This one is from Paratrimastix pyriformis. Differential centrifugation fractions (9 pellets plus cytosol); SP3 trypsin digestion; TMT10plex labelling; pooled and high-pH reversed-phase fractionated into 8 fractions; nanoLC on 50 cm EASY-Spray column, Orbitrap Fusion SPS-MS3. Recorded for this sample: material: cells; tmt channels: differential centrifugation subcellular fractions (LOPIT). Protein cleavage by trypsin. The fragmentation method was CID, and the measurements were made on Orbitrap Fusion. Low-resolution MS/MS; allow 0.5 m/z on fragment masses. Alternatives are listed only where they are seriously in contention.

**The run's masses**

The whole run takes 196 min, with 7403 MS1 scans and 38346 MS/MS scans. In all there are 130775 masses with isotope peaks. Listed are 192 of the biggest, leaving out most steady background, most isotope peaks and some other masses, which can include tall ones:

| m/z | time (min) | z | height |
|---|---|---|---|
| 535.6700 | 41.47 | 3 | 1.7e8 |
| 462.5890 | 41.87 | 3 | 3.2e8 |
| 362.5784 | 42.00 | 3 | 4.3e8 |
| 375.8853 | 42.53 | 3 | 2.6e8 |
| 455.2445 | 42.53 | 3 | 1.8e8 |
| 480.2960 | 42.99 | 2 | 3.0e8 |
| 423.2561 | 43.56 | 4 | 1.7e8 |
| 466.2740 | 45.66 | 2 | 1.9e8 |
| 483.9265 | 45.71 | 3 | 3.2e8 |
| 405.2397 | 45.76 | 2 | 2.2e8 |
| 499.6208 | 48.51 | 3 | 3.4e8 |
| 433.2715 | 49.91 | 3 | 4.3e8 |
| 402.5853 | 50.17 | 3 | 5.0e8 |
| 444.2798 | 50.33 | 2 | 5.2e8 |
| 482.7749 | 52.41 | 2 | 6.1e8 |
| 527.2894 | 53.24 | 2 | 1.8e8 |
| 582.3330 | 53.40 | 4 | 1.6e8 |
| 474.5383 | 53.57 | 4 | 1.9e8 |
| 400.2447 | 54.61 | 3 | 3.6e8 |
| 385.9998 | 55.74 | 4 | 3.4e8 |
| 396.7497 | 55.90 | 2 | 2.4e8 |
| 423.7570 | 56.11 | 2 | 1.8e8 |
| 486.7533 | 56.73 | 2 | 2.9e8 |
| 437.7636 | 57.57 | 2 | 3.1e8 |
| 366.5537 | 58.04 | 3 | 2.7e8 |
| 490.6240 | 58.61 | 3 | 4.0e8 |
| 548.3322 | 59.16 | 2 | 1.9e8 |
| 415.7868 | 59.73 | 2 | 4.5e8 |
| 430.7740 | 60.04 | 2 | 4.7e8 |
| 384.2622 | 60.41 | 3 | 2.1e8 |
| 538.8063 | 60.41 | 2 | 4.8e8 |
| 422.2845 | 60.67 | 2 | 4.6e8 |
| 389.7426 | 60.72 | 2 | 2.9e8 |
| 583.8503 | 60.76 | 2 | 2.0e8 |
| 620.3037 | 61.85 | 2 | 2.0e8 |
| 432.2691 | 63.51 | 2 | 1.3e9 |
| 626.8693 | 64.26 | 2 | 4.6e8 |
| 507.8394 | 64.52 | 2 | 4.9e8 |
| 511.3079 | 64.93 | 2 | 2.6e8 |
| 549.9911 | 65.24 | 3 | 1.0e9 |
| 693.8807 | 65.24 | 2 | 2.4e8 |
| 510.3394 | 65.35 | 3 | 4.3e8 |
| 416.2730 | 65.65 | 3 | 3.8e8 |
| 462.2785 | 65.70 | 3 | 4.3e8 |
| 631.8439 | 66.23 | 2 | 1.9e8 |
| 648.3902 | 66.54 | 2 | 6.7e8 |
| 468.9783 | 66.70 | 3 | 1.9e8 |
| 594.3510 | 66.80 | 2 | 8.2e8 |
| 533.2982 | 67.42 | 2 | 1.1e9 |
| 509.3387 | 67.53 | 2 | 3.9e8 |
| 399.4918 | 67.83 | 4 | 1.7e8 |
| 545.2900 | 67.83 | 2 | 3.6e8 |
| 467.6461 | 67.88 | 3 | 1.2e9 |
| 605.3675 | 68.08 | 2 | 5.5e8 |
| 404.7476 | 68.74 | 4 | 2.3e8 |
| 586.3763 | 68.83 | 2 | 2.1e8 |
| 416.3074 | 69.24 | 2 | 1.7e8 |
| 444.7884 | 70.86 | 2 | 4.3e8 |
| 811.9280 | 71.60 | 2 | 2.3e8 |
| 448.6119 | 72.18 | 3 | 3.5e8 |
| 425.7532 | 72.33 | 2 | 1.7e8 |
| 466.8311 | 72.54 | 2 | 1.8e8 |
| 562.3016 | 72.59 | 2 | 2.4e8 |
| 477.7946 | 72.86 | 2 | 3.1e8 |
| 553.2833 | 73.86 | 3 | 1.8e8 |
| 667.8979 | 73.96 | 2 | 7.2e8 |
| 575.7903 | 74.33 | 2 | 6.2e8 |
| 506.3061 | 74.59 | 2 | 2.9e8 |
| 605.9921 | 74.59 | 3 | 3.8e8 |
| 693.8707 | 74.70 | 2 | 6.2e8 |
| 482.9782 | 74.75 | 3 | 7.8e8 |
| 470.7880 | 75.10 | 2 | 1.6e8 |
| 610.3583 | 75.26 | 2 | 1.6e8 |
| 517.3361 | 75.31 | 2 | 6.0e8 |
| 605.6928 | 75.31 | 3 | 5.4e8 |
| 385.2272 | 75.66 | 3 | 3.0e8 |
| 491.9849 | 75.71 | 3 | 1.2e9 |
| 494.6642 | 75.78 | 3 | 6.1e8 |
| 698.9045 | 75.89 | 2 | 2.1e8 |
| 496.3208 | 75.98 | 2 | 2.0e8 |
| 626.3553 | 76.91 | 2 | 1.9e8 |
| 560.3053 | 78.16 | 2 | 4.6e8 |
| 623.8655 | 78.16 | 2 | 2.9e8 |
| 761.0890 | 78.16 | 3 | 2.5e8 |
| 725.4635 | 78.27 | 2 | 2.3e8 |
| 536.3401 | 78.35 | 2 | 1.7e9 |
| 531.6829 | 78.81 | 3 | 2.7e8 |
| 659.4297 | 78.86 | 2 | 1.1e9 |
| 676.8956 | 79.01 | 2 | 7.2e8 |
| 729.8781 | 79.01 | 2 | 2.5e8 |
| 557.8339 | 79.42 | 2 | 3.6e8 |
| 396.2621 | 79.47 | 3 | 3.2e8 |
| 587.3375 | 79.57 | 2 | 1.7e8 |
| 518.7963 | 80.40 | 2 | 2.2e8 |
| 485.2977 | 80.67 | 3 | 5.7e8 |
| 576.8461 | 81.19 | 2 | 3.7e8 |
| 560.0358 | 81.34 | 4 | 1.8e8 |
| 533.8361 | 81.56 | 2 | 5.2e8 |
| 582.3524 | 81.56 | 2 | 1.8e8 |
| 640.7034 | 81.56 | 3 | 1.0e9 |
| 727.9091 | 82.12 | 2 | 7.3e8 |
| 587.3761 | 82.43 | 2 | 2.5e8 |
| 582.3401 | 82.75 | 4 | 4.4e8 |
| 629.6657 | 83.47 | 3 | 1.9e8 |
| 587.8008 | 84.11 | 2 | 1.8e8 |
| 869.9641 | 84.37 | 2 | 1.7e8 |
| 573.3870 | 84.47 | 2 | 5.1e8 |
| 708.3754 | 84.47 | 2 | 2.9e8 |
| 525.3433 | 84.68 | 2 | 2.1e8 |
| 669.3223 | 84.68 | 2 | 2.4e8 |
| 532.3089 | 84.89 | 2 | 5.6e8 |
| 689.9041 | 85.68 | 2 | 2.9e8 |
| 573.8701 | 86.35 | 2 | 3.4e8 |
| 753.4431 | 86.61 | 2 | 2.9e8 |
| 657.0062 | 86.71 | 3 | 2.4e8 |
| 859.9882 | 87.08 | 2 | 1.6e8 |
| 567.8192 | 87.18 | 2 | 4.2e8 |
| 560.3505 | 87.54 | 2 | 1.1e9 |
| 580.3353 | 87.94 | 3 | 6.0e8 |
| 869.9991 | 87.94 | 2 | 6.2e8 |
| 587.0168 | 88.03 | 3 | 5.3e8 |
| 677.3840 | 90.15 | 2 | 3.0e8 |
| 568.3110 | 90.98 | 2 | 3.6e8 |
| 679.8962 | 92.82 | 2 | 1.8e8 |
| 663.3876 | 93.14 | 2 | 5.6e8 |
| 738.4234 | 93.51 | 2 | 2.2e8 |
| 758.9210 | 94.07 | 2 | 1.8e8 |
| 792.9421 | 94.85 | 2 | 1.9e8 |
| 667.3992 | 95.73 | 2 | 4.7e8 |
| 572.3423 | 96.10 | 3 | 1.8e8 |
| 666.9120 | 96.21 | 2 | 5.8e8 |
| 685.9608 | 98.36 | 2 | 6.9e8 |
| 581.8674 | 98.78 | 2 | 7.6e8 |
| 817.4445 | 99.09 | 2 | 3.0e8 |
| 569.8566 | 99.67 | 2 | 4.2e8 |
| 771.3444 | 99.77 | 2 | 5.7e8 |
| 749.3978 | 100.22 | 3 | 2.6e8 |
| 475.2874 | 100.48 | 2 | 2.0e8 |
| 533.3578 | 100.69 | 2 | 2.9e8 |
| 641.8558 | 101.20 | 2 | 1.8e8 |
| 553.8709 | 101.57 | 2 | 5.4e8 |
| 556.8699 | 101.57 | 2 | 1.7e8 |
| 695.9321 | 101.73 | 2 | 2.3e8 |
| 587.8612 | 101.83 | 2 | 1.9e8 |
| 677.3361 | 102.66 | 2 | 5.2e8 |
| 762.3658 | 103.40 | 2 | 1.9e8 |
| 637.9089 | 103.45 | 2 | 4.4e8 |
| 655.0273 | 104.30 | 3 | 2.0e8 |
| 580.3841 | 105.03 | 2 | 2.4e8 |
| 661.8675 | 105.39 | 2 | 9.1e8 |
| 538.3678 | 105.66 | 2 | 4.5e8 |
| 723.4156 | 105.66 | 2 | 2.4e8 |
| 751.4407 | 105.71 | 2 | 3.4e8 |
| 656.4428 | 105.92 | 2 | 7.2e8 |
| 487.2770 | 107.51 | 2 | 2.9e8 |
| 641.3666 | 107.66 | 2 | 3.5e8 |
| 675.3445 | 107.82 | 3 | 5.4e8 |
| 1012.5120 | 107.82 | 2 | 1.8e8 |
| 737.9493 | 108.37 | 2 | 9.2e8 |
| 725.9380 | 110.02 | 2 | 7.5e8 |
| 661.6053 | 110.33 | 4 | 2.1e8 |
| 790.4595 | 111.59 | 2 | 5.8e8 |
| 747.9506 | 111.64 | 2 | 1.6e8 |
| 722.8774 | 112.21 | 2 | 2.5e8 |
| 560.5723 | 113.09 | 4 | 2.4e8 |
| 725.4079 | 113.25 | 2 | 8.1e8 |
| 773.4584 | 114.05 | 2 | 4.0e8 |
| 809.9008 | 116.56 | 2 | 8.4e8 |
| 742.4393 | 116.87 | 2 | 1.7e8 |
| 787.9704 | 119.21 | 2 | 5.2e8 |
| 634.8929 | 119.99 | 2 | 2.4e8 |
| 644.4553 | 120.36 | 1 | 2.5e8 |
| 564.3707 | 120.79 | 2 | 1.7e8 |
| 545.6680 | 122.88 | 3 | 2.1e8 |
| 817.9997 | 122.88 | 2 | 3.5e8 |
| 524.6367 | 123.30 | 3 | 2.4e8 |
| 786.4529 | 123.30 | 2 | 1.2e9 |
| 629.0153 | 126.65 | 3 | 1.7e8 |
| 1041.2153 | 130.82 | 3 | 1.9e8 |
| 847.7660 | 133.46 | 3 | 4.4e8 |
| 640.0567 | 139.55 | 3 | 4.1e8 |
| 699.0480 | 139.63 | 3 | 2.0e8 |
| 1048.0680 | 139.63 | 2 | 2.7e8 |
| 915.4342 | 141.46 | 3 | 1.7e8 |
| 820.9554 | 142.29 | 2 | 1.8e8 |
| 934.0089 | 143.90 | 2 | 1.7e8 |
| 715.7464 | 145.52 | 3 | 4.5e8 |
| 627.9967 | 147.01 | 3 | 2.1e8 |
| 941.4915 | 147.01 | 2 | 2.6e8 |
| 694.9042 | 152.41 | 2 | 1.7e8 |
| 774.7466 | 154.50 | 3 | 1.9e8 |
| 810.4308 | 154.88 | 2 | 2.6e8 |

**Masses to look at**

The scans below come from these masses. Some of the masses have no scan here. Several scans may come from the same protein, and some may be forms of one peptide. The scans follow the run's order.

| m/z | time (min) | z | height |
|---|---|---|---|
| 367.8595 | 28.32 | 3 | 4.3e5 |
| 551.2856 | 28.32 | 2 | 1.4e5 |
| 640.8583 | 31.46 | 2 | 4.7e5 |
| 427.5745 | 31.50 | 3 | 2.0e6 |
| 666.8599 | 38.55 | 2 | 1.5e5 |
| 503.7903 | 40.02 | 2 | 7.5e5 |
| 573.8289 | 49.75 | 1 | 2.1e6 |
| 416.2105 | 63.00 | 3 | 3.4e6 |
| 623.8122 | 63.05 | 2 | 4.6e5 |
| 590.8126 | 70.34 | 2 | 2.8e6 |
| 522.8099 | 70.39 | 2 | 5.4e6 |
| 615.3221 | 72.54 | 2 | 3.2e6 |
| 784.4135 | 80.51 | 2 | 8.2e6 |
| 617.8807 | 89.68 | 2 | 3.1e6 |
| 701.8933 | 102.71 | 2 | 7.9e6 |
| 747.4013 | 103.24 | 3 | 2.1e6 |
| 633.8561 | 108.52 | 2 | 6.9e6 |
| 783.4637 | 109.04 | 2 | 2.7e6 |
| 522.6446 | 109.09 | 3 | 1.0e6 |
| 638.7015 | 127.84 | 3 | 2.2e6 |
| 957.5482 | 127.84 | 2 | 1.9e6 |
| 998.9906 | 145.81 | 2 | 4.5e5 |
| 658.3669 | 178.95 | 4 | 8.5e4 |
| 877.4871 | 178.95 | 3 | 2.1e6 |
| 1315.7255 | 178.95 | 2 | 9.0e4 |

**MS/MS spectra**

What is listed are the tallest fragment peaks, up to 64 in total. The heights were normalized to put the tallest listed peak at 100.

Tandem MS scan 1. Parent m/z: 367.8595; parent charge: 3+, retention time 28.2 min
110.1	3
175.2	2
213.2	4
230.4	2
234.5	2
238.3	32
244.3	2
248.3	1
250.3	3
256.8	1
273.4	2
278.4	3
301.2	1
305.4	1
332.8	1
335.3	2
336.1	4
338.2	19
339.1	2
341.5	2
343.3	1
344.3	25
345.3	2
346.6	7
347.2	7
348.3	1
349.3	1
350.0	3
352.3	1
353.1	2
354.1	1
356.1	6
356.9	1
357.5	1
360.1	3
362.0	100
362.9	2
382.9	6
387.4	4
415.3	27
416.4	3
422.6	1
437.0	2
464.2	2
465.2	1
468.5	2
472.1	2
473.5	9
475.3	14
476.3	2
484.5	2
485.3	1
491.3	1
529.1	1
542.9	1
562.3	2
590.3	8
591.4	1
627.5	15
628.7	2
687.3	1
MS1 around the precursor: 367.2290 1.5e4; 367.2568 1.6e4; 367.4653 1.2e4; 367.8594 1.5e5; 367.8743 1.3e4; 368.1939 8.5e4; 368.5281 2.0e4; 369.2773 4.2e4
Peak assignments: 175.2: y1 | 338.2: y2 | 475.3: y3 | 238.3: y3++ | 590.3: y4 | 415.3: b2 | 627.5: b4 | 382.9: b5++ | 464.2: b6++ | 387.4: a2 | 344.3: y5++ or b1 | 362.0: precursor-H2O+++ | 110.1: imm(H) | 416.4: b2 M+1 | 476.3: y3 M+1 | 591.4: y4 M+1
Suggested sequence: [+229.1629]-NAPDHYR
Match probability: 0.99
Source protein: Guanine deaminase (PAPYR_11697, A0ABQ8U5Z1)

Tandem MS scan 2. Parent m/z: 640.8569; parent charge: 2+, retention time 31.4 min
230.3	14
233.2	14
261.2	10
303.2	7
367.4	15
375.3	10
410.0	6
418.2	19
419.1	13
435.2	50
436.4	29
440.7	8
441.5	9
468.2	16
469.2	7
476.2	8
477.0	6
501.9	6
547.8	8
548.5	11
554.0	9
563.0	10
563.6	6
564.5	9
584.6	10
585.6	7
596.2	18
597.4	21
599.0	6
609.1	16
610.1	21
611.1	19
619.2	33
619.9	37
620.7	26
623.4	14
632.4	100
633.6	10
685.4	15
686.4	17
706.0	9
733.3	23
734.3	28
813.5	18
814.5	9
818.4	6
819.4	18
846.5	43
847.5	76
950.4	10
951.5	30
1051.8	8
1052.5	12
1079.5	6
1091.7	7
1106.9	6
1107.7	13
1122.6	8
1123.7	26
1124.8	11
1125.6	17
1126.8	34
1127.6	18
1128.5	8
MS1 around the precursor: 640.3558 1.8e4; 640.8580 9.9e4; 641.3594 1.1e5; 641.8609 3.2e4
Peak assignments: 435.2: y3 | 685.4: y5 | 813.5: y6 | 950.4: y7 | 476.2: y7++ | 468.2: b2 | 596.2: b3 | 733.3: b4 | 846.5: b5 | 418.2: y3-NH3 | 303.2: a1 | 818.4: a5 | 469.2: b2 M+1 | 814.5: y6 M+1
Suggested sequence: [+229.1629]-THQHIPYR
Match probability: 0.98
Source protein: non-specific serine/threonine protein kinase (PAPYR_1119, A0ABQ8UTM3)

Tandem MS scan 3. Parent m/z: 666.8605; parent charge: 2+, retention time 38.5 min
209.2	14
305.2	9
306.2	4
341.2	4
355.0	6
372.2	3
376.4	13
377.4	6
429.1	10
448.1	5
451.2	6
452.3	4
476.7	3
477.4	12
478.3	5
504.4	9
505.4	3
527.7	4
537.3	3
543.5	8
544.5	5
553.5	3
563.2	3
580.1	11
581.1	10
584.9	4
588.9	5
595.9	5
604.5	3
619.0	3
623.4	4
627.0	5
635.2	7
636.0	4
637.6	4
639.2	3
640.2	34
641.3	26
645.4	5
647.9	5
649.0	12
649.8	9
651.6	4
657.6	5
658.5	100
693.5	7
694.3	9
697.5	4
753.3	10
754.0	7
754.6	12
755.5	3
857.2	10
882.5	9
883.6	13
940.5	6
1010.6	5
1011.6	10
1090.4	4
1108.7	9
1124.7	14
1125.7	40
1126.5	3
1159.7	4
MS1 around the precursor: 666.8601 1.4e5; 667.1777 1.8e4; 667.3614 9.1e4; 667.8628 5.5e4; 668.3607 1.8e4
Peak assignments: 376.4: y1 | 477.4: y2 | 640.2: y3 | 753.3: y4 | 882.5: y5 | 1010.6: y6 | 1124.7: y7 | 209.2: b2 | 451.2: b4 | 580.1: b5 | 693.5: b6 | 429.1: b7++ | 623.4: y3-NH3 | 305.2: b3-H2O | 940.5: b8-NH3 | 478.3: y2 M+1
Suggested sequence: HANQEIYTK[+229.1629]
Match probability: 0.99
Source protein: Importin subunit alpha (PAPYR_148, A0ABQ8UV00)

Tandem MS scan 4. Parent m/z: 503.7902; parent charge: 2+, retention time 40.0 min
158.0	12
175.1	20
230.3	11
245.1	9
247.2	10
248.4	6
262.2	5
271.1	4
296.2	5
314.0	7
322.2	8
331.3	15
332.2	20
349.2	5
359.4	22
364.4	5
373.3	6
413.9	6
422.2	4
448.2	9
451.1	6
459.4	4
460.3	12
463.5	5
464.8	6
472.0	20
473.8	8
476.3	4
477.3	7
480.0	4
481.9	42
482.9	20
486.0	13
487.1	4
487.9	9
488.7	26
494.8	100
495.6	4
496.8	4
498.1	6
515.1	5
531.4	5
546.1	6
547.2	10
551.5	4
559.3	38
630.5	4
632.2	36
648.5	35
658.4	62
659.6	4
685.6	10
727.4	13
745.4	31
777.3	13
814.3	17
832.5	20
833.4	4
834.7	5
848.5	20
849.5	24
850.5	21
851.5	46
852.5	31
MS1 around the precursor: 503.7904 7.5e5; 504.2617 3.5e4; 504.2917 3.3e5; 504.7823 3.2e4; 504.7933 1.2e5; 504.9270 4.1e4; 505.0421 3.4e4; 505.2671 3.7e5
Peak assignments: 175.1: y1 | 262.2: y2 | 349.2: y3 | 448.2: y4 | 648.5: y6 | 359.4: b1 | 460.3: b2 | 559.3: b3 | 658.4: b4 | 745.4: b5 | 832.5: b6 | 158.0: y1-NH3 | 245.1: y2-NH3 | 332.2: y3-NH3 | 727.4: b5-H2O | 331.3: a1 | 531.4: a3 | 494.8: precursor-H2O++ | 659.6: b4 M+1 | 833.4: b6 M+1
Suggested sequence: [+229.1629]-ETVVSSR
Match probability: 0.99
Source protein: Guanine deaminase (PAPYR_11697, A0ABQ8U5Z1)

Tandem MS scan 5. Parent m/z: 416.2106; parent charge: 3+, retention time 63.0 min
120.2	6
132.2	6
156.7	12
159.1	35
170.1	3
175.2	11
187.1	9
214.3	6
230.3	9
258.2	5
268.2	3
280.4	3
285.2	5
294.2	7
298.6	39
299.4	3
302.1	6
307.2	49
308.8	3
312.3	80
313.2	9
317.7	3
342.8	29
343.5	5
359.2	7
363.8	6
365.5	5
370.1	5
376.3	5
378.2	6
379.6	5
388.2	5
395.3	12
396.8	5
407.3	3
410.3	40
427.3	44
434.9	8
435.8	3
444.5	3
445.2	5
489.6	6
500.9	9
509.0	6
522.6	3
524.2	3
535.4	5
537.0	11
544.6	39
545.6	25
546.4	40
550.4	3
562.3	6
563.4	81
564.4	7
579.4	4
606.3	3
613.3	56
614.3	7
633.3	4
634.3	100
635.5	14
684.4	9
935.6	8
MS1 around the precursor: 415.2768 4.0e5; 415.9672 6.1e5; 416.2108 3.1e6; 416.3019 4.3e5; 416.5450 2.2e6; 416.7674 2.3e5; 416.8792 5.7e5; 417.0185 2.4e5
Peak assignments: 175.2: y1 | 312.3: y2 | 156.7: y2++ | 427.3: y3 | 613.3: y4 | 307.2: y4++ | 684.4: y5 | 342.8: y5++ | 359.2: b1 | 563.4: b3 | 634.3: b4 | 935.6: b6 | 537.0: b7++ | 294.2: y2-H2O | 535.4: a3 | 410.3: precursor-H2O+++ | 120.2: imm(F) | 159.1: imm(W) | 564.4: b3 M+1 | 614.3: y4 M+1 | 635.5: b4 M+1
Suggested sequence: [+229.1629]-EGFAWDHR
Match probability: 0.99
Source protein: non-specific serine/threonine protein kinase (PAPYR_1119, A0ABQ8UTM3)

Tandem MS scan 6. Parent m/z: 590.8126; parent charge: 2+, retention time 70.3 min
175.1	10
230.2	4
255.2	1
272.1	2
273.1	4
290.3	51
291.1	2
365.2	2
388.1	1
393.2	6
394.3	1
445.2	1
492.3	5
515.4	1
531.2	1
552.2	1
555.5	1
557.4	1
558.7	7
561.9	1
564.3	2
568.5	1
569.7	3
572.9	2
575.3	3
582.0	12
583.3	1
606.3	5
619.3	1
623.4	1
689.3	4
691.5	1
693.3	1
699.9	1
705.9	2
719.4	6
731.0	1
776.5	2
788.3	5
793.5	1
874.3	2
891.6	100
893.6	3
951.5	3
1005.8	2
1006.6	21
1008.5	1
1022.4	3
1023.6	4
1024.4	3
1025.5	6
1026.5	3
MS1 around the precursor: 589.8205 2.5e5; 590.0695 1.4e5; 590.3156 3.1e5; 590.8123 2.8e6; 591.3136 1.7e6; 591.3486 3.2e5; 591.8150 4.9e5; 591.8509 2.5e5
Peak assignments: 175.1: y1 | 290.3: y2 | 575.3: y5 | 689.3: y6 | 788.3: y7 | 393.2: b1 | 492.3: b2 | 606.3: b3 | 719.4: b4 | 891.6: b6 | 1006.6: b7 | 273.1: y2-NH3 | 365.2: a1 | 582.0: precursor-H2O++ | 394.3: b1 M+1
Suggested sequence: [+229.1629]-YVNLGDDR
Match probability: 0.99
Source protein: Guanine deaminase (PAPYR_11697, A0ABQ8U5Z1)

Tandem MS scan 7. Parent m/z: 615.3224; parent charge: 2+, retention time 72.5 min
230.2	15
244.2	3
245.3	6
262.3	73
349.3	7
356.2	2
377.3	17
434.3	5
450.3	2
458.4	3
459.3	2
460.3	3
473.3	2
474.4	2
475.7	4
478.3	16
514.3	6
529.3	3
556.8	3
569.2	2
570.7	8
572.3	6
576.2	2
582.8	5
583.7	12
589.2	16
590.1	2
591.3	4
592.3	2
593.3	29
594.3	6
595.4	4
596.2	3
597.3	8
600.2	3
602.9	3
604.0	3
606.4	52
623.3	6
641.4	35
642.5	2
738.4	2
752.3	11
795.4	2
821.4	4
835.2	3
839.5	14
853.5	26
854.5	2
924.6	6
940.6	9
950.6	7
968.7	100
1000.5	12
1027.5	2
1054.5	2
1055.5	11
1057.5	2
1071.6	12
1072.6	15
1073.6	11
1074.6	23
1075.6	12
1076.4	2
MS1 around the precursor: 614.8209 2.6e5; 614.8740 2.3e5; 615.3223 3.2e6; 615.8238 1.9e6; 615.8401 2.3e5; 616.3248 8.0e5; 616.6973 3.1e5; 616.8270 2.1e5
Peak assignments: 262.3: y2 | 589.2: y5 | 752.3: y6 | 853.5: y7 | 377.3: b1 | 478.3: b2 | 641.4: b3 | 738.4: b4 | 839.5: b5 | 968.7: b6 | 1055.5: b7 | 244.2: y2-H2O | 572.3: y5-NH3 | 460.3: b2-H2O | 623.3: b3-H2O | 821.4: b5-H2O | 950.6: b6-H2O | 349.3: a1 | 450.3: a2 | 606.4: precursor-H2O++ | 590.1: y5 M+1 | 642.5: b3 M+1 | 854.5: y7 M+1
Suggested sequence: [+229.1629]-FTYPTESR
Match probability: 0.99
Source protein: Guanine deaminase (PAPYR_11697, A0ABQ8U5Z1)

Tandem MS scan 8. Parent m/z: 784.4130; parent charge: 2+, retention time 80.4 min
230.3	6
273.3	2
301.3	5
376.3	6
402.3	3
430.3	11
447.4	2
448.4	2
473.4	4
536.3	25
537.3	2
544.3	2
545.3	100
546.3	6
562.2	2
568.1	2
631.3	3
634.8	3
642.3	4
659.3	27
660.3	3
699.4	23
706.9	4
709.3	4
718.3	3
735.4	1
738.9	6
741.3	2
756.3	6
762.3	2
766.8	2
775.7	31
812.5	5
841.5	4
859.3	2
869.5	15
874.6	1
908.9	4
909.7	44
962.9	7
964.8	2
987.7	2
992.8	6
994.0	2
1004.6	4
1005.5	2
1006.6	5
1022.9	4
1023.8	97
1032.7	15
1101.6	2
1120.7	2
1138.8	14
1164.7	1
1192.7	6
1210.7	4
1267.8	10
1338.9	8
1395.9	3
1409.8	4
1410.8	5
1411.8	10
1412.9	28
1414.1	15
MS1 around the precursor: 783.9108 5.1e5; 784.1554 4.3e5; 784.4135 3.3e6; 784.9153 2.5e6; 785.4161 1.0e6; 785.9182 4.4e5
Peak assignments: 376.3: y1 | 536.3: y2 | 699.4: y3 | 812.5: y4 | 909.7: y5 | 1023.8: y6 | 1138.8: y7 | 1267.8: y8 | 301.3: b1 | 430.3: b2 | 545.3: b3 | 659.3: b4 | 756.3: b5 | 869.5: b6 | 1032.7: b7 | 1192.7: b8 | 1006.6: y6-NH3 | 1120.7: y7-H2O | 642.3: b4-NH3 | 273.3: a1 | 402.3: a2 | 631.3: a4 | 841.5: a6 | 1004.6: a7 | 775.7: precursor-H2O++ | 537.3: y2 M+1 | 546.3: b3 M+1 | 660.3: b4 M+1
Suggested sequence: [+229.1629]-AEDNPLYC[+57.0215]K[+229.1629]
Match probability: 0.99
Source protein: non-specific serine/threonine protein kinase (PAPYR_1119, A0ABQ8UTM3)

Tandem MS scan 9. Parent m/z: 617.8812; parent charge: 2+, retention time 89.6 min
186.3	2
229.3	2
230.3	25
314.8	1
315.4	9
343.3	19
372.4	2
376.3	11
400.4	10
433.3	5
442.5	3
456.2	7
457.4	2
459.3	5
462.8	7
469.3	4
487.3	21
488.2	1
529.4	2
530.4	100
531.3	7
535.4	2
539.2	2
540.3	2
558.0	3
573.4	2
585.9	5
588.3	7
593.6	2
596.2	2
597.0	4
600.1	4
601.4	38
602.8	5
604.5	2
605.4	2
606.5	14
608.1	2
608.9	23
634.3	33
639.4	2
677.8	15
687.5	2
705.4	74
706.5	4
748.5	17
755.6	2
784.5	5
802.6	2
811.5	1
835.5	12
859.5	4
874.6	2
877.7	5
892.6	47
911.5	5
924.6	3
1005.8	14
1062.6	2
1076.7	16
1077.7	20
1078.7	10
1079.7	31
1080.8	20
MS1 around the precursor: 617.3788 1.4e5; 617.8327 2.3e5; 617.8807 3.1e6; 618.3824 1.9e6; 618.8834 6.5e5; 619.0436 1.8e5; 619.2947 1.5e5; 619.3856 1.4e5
Peak assignments: 376.3: y1 | 433.3: y2 | 530.4: y3 | 601.4: y4 | 748.5: y5 | 835.5: y6 | 892.6: y7 | 343.3: b1 | 400.4: b2 | 487.3: b3 | 634.3: b4 | 705.4: b5 | 802.6: b6 | 859.5: b7 | 469.3: b3-H2O | 784.5: b6-H2O | 315.4: a1 | 459.3: a3 | 606.5: a4 | 608.9: precursor-H2O++ | 488.2: b3 M+1 | 531.3: y3 M+1 | 706.5: b5 M+1
Suggested sequence: [+229.1629]-LGSFAPGK[+229.1629]
Match probability: 0.99
Source protein: Guanine deaminase (PAPYR_11697, A0ABQ8U5Z1)

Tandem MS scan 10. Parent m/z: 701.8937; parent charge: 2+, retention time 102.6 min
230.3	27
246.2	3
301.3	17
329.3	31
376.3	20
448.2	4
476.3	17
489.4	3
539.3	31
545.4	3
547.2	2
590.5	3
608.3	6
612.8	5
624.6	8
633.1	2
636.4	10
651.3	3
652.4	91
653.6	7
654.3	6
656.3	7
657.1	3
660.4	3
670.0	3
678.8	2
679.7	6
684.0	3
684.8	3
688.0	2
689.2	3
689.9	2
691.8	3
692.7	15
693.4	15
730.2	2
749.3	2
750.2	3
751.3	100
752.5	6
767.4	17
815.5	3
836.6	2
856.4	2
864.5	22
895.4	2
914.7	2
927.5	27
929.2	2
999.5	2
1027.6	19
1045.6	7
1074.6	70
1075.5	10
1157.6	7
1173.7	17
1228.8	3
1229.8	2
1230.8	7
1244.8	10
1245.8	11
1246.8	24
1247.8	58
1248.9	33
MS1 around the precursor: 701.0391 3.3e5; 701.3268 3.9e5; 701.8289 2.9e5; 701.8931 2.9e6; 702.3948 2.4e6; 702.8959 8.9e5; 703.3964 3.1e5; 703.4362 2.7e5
Peak assignments: 376.3: y1 | 539.3: y2 | 652.4: y3 | 767.4: y4 | 927.5: y5 | 1074.6: y6 | 329.3: b1 | 476.3: b2 | 636.4: b3 | 751.3: b4 | 864.5: b5 | 1027.6: b6 | 301.3: a1 | 448.2: a2 | 999.5: a6 | 692.7: precursor-H2O++ | 653.6: y3 M+1 | 752.5: b4 M+1 | 1075.5: y6 M+1
Suggested sequence: [+229.1629]-VFC[+57.0215]DIYK[+229.1629]
Match probability: 0.99
Source protein: non-specific serine/threonine protein kinase (PAPYR_1119, A0ABQ8UTM3)

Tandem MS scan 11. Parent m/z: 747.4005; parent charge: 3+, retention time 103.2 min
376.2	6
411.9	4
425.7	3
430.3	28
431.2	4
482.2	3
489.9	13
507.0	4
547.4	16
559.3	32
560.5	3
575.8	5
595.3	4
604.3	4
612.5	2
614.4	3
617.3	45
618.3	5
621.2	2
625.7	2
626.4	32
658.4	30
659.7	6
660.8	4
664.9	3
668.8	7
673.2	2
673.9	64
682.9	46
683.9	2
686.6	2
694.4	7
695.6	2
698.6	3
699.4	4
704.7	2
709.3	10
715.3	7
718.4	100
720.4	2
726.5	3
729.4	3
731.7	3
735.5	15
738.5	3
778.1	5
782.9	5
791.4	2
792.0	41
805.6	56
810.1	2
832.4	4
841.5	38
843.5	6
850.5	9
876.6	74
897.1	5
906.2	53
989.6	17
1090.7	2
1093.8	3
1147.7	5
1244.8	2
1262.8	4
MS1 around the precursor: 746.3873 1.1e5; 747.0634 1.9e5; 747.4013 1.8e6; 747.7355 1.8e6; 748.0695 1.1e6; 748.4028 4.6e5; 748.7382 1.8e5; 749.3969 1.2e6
Peak assignments: 430.3: y4 | 559.3: y5 | 658.4: y6 | 805.6: y7 | 876.6: y8 | 989.6: y9 | 1090.7: y10 | 1147.7: y11 | 482.2: b2 | 595.3: b3 | 694.4: b4 | 376.2: b5++ | 850.5: b6 | 489.9: b7++ | 547.4: b8++ | 575.8: b9++ | 626.4: b10++ | 682.9: b11++ | 718.4: b12++ | 792.0: b13++ | 841.5: b14++ | 906.2: b15++ | 673.9: b11-H2O++ | 709.3: b12-H2O++ | 431.2: y4 M+1 | 560.5: y5 M+1
Suggested sequence: [+229.1629]-DHIVGVQDGTIAFVEPASR
Match probability: 0.99
Source protein: Guanine deaminase (PAPYR_11697, A0ABQ8U5Z1)

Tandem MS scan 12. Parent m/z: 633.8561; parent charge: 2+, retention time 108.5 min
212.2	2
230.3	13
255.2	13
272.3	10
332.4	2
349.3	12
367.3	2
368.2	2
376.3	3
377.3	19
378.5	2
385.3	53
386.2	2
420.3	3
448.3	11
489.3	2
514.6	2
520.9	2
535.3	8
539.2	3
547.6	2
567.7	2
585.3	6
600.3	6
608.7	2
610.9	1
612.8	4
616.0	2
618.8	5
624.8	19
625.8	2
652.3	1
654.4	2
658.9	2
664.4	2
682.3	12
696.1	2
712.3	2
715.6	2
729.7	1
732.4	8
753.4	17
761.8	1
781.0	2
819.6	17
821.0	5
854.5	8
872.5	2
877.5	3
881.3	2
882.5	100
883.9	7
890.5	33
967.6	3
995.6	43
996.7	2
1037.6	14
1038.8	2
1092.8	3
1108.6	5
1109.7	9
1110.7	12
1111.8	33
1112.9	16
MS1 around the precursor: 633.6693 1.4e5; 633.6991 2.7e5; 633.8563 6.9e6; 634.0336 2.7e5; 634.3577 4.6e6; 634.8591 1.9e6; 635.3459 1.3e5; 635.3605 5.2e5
Peak assignments: 272.3: y2 | 385.3: y3 | 585.3: y5 | 732.4: y6 | 819.6: y7 | 890.5: y8 | 377.3: b1 | 448.3: b2 | 535.3: b3 | 682.3: b4 | 753.4: b5 | 882.5: b6 | 995.6: b7 | 1092.8: b8 | 255.2: y2-NH3 | 368.2: y3-NH3 | 349.3: a1 | 420.3: a2 | 854.5: a6 | 967.6: a7 | 624.8: precursor-H2O++ | 378.5: b1 M+1 | 386.2: y3 M+1 | 996.7: b7 M+1
Suggested sequence: [+229.1629]-FASFAEIPR
Match probability: 0.99
Source protein: non-specific serine/threonine protein kinase (PAPYR_1119, A0ABQ8UTM3)

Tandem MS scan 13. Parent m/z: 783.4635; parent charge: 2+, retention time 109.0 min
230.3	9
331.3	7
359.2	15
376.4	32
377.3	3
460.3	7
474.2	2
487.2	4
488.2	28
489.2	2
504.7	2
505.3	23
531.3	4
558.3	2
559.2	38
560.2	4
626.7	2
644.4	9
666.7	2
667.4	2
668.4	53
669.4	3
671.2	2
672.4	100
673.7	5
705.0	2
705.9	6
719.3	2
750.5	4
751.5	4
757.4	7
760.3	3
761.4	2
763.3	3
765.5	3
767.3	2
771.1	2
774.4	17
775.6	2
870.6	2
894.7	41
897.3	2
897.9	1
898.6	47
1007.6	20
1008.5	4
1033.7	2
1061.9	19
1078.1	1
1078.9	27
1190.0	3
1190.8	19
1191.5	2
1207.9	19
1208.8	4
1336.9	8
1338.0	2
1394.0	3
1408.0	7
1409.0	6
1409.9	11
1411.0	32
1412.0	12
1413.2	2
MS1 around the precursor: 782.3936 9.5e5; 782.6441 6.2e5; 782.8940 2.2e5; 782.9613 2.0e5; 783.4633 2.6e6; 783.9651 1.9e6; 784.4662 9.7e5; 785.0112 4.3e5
Peak assignments: 376.4: y1 | 505.3: y2 | 668.4: y3 | 894.7: y5 | 1007.6: y6 | 1078.9: y7 | 1207.9: y8 | 359.2: b1 | 488.2: b2 | 559.2: b3 | 672.4: b4 | 898.6: b6 | 1190.8: b8 | 331.3: a1 | 460.3: a2 | 531.3: a3 | 644.4: a4 | 757.4: a5 | 1061.9: b7 or y7-NH3 | 774.4: precursor-H2O++ | 377.3: y1 M+1 | 489.2: b2 M+1 | 560.2: b3 M+1 | 669.4: y3 M+1 | 1008.5: y6 M+1 | 1208.8: y8 M+1
Suggested sequence: [+229.1629]-EEALILYEK[+229.1629]
Match probability: 0.99
Source protein: non-specific serine/threonine protein kinase (PAPYR_1119, A0ABQ8UTM3)

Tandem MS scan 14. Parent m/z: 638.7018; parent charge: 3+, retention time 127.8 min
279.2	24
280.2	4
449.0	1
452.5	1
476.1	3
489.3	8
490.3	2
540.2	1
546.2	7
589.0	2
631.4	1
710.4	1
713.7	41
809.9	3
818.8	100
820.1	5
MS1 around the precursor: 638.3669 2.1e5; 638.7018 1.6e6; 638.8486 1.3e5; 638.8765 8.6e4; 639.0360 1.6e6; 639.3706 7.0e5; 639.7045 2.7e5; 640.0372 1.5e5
Peak assignments: 279.2: y2 | 489.3: y4 | 710.4: b5 | 713.7: b9++ | 818.8: b11++ | 490.3: y4 M+1
Suggested sequence: [+229.1629]-NVPLGWDGK[+229.1629]PIPY
Match probability: 0.99
Source protein: non-specific serine/threonine protein kinase (PAPYR_1119, A0ABQ8UTM3)

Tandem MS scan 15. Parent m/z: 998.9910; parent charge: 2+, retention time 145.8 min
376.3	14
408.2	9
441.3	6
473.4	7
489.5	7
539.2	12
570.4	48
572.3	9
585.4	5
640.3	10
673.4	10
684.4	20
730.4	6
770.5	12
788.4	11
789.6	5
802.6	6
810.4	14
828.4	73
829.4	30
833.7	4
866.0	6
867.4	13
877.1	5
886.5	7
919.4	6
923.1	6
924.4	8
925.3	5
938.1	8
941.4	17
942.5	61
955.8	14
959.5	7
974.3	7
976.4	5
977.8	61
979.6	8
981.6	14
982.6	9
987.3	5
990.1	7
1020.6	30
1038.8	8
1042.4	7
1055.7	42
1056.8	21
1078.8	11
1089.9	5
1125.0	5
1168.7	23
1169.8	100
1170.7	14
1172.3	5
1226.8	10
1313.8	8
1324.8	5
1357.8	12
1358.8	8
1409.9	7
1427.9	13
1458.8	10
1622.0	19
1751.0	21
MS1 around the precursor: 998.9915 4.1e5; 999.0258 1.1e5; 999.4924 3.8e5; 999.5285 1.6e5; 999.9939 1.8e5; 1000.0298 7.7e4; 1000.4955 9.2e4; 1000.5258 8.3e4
Peak assignments: nothing assigned
Suggested sequence: no peptide assigned

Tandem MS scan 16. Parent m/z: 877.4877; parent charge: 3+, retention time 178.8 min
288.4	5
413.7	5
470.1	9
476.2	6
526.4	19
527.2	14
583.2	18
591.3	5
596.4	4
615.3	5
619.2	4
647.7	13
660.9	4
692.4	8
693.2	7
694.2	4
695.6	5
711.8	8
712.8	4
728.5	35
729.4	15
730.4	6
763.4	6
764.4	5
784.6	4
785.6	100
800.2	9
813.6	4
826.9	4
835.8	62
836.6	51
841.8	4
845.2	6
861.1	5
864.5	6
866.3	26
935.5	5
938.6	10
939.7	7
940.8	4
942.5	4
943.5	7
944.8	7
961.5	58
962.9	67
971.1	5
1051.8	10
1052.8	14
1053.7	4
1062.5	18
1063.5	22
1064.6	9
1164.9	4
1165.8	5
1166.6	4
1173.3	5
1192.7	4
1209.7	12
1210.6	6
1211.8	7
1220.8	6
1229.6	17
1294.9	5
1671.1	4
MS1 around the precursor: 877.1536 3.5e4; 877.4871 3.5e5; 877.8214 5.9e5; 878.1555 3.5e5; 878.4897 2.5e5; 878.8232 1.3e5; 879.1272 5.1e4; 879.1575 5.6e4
Peak assignments: 476.2: y4 | 591.3: y5 | 692.4: y6 | 763.4: y7 | 864.5: y8 | 961.5: y9 | 1062.5: y10 | 1209.7: y11 | 615.3: b4 | 728.5: b5 | 938.6: b7 | 470.1: b7++ | 1051.8: b8 | 583.2: b9++ | 711.8: b11++ | 835.8: b13++ | 596.4: y11-H2O++ | 526.4: b3-H2O or b8++ | 729.4: b5 M+1 | 939.7: b7 M+1 | 1210.6: y11 M+1
Suggested sequence: [+229.1629]-SLNALPLILEQFTPTATDGMIR
Match probability: 0.99
Source protein: Importin subunit alpha (PAPYR_148, A0ABQ8UV00)

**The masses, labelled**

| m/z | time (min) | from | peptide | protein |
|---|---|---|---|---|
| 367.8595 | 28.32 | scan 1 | [+229.1629]-NAPDHYR | Guanine deaminase (A0ABQ8U5Z1) |
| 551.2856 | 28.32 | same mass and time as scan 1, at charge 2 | [+229.1629]-NAPDHYR | Guanine deaminase (A0ABQ8U5Z1) |
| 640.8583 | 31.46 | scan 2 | [+229.1629]-THQHIPYR | non-specific serine/threonine protein kinase (A0ABQ8UTM3) |
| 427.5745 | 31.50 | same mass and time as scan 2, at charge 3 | [+229.1629]-THQHIPYR | non-specific serine/threonine protein kinase (A0ABQ8UTM3) |
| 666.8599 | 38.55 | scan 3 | HANQEIYTK[+229.1629] | Importin subunit alpha (A0ABQ8UV00) |
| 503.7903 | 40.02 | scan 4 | [+229.1629]-ETVVSSR | Guanine deaminase (A0ABQ8U5Z1) |
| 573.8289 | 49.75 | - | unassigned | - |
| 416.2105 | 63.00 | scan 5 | [+229.1629]-EGFAWDHR | non-specific serine/threonine protein kinase (A0ABQ8UTM3) |
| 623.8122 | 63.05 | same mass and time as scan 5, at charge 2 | [+229.1629]-EGFAWDHR | non-specific serine/threonine protein kinase (A0ABQ8UTM3) |
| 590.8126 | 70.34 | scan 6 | [+229.1629]-YVNLGDDR | Guanine deaminase (A0ABQ8U5Z1) |
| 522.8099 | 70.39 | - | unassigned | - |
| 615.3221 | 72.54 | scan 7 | [+229.1629]-FTYPTESR | Guanine deaminase (A0ABQ8U5Z1) |
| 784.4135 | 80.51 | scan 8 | [+229.1629]-AEDNPLYC[+57.0215]K[+229.1629] | non-specific serine/threonine protein kinase (A0ABQ8UTM3) |
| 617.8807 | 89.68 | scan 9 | [+229.1629]-LGSFAPGK[+229.1629] | Guanine deaminase (A0ABQ8U5Z1) |
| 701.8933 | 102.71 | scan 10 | [+229.1629]-VFC[+57.0215]DIYK[+229.1629] | non-specific serine/threonine protein kinase (A0ABQ8UTM3) |
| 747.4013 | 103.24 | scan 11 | [+229.1629]-DHIVGVQDGTIAFVEPASR | Guanine deaminase (A0ABQ8U5Z1) |
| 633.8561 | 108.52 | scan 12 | [+229.1629]-FASFAEIPR | non-specific serine/threonine protein kinase (A0ABQ8UTM3) |
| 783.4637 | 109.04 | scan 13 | [+229.1629]-EEALILYEK[+229.1629] | non-specific serine/threonine protein kinase (A0ABQ8UTM3) |
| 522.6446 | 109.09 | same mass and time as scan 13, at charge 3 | [+229.1629]-EEALILYEK[+229.1629] | non-specific serine/threonine protein kinase (A0ABQ8UTM3) |
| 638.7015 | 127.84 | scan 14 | [+229.1629]-NVPLGWDGK[+229.1629]PIPY | non-specific serine/threonine protein kinase (A0ABQ8UTM3) |
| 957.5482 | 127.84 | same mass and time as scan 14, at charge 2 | [+229.1629]-NVPLGWDGK[+229.1629]PIPY | non-specific serine/threonine protein kinase (A0ABQ8UTM3) |
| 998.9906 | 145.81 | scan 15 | unassigned | - |
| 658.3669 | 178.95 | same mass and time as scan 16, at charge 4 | [+229.1629]-SLNALPLILEQFTPTATDGMIR | Importin subunit alpha (A0ABQ8UV00) |
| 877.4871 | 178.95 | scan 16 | [+229.1629]-SLNALPLILEQFTPTATDGMIR | Importin subunit alpha (A0ABQ8UV00) |
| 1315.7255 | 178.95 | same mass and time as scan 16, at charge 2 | [+229.1629]-SLNALPLILEQFTPTATDGMIR | Importin subunit alpha (A0ABQ8UV00) |

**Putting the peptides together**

- Scans 1, 4, 6, 7, 9 and 11: 6 peptides of Guanine deaminase (PAPYR_11697, A0ABQ8U5Z1). These scans cover residues 23-41, 98-105, 166-172, 359-365, 411-418 and 463-470 of its 492 residues.
- Scans 2, 5, 8, 10, 12, 13 and 14: 7 peptides of non-specific serine/threonine protein kinase (PAPYR_1119, A0ABQ8UTM3). These scans cover residues 194-201, 313-320, 627-633, 764-772, 874-882, 992-1004 and 1063-1071 of its 1114 residues.
- Scans 3 and 16: 2 peptides of Importin subunit alpha (PAPYR_148, A0ABQ8UV00). These scans cover residues 202-223 and 475-483 of its 590 residues.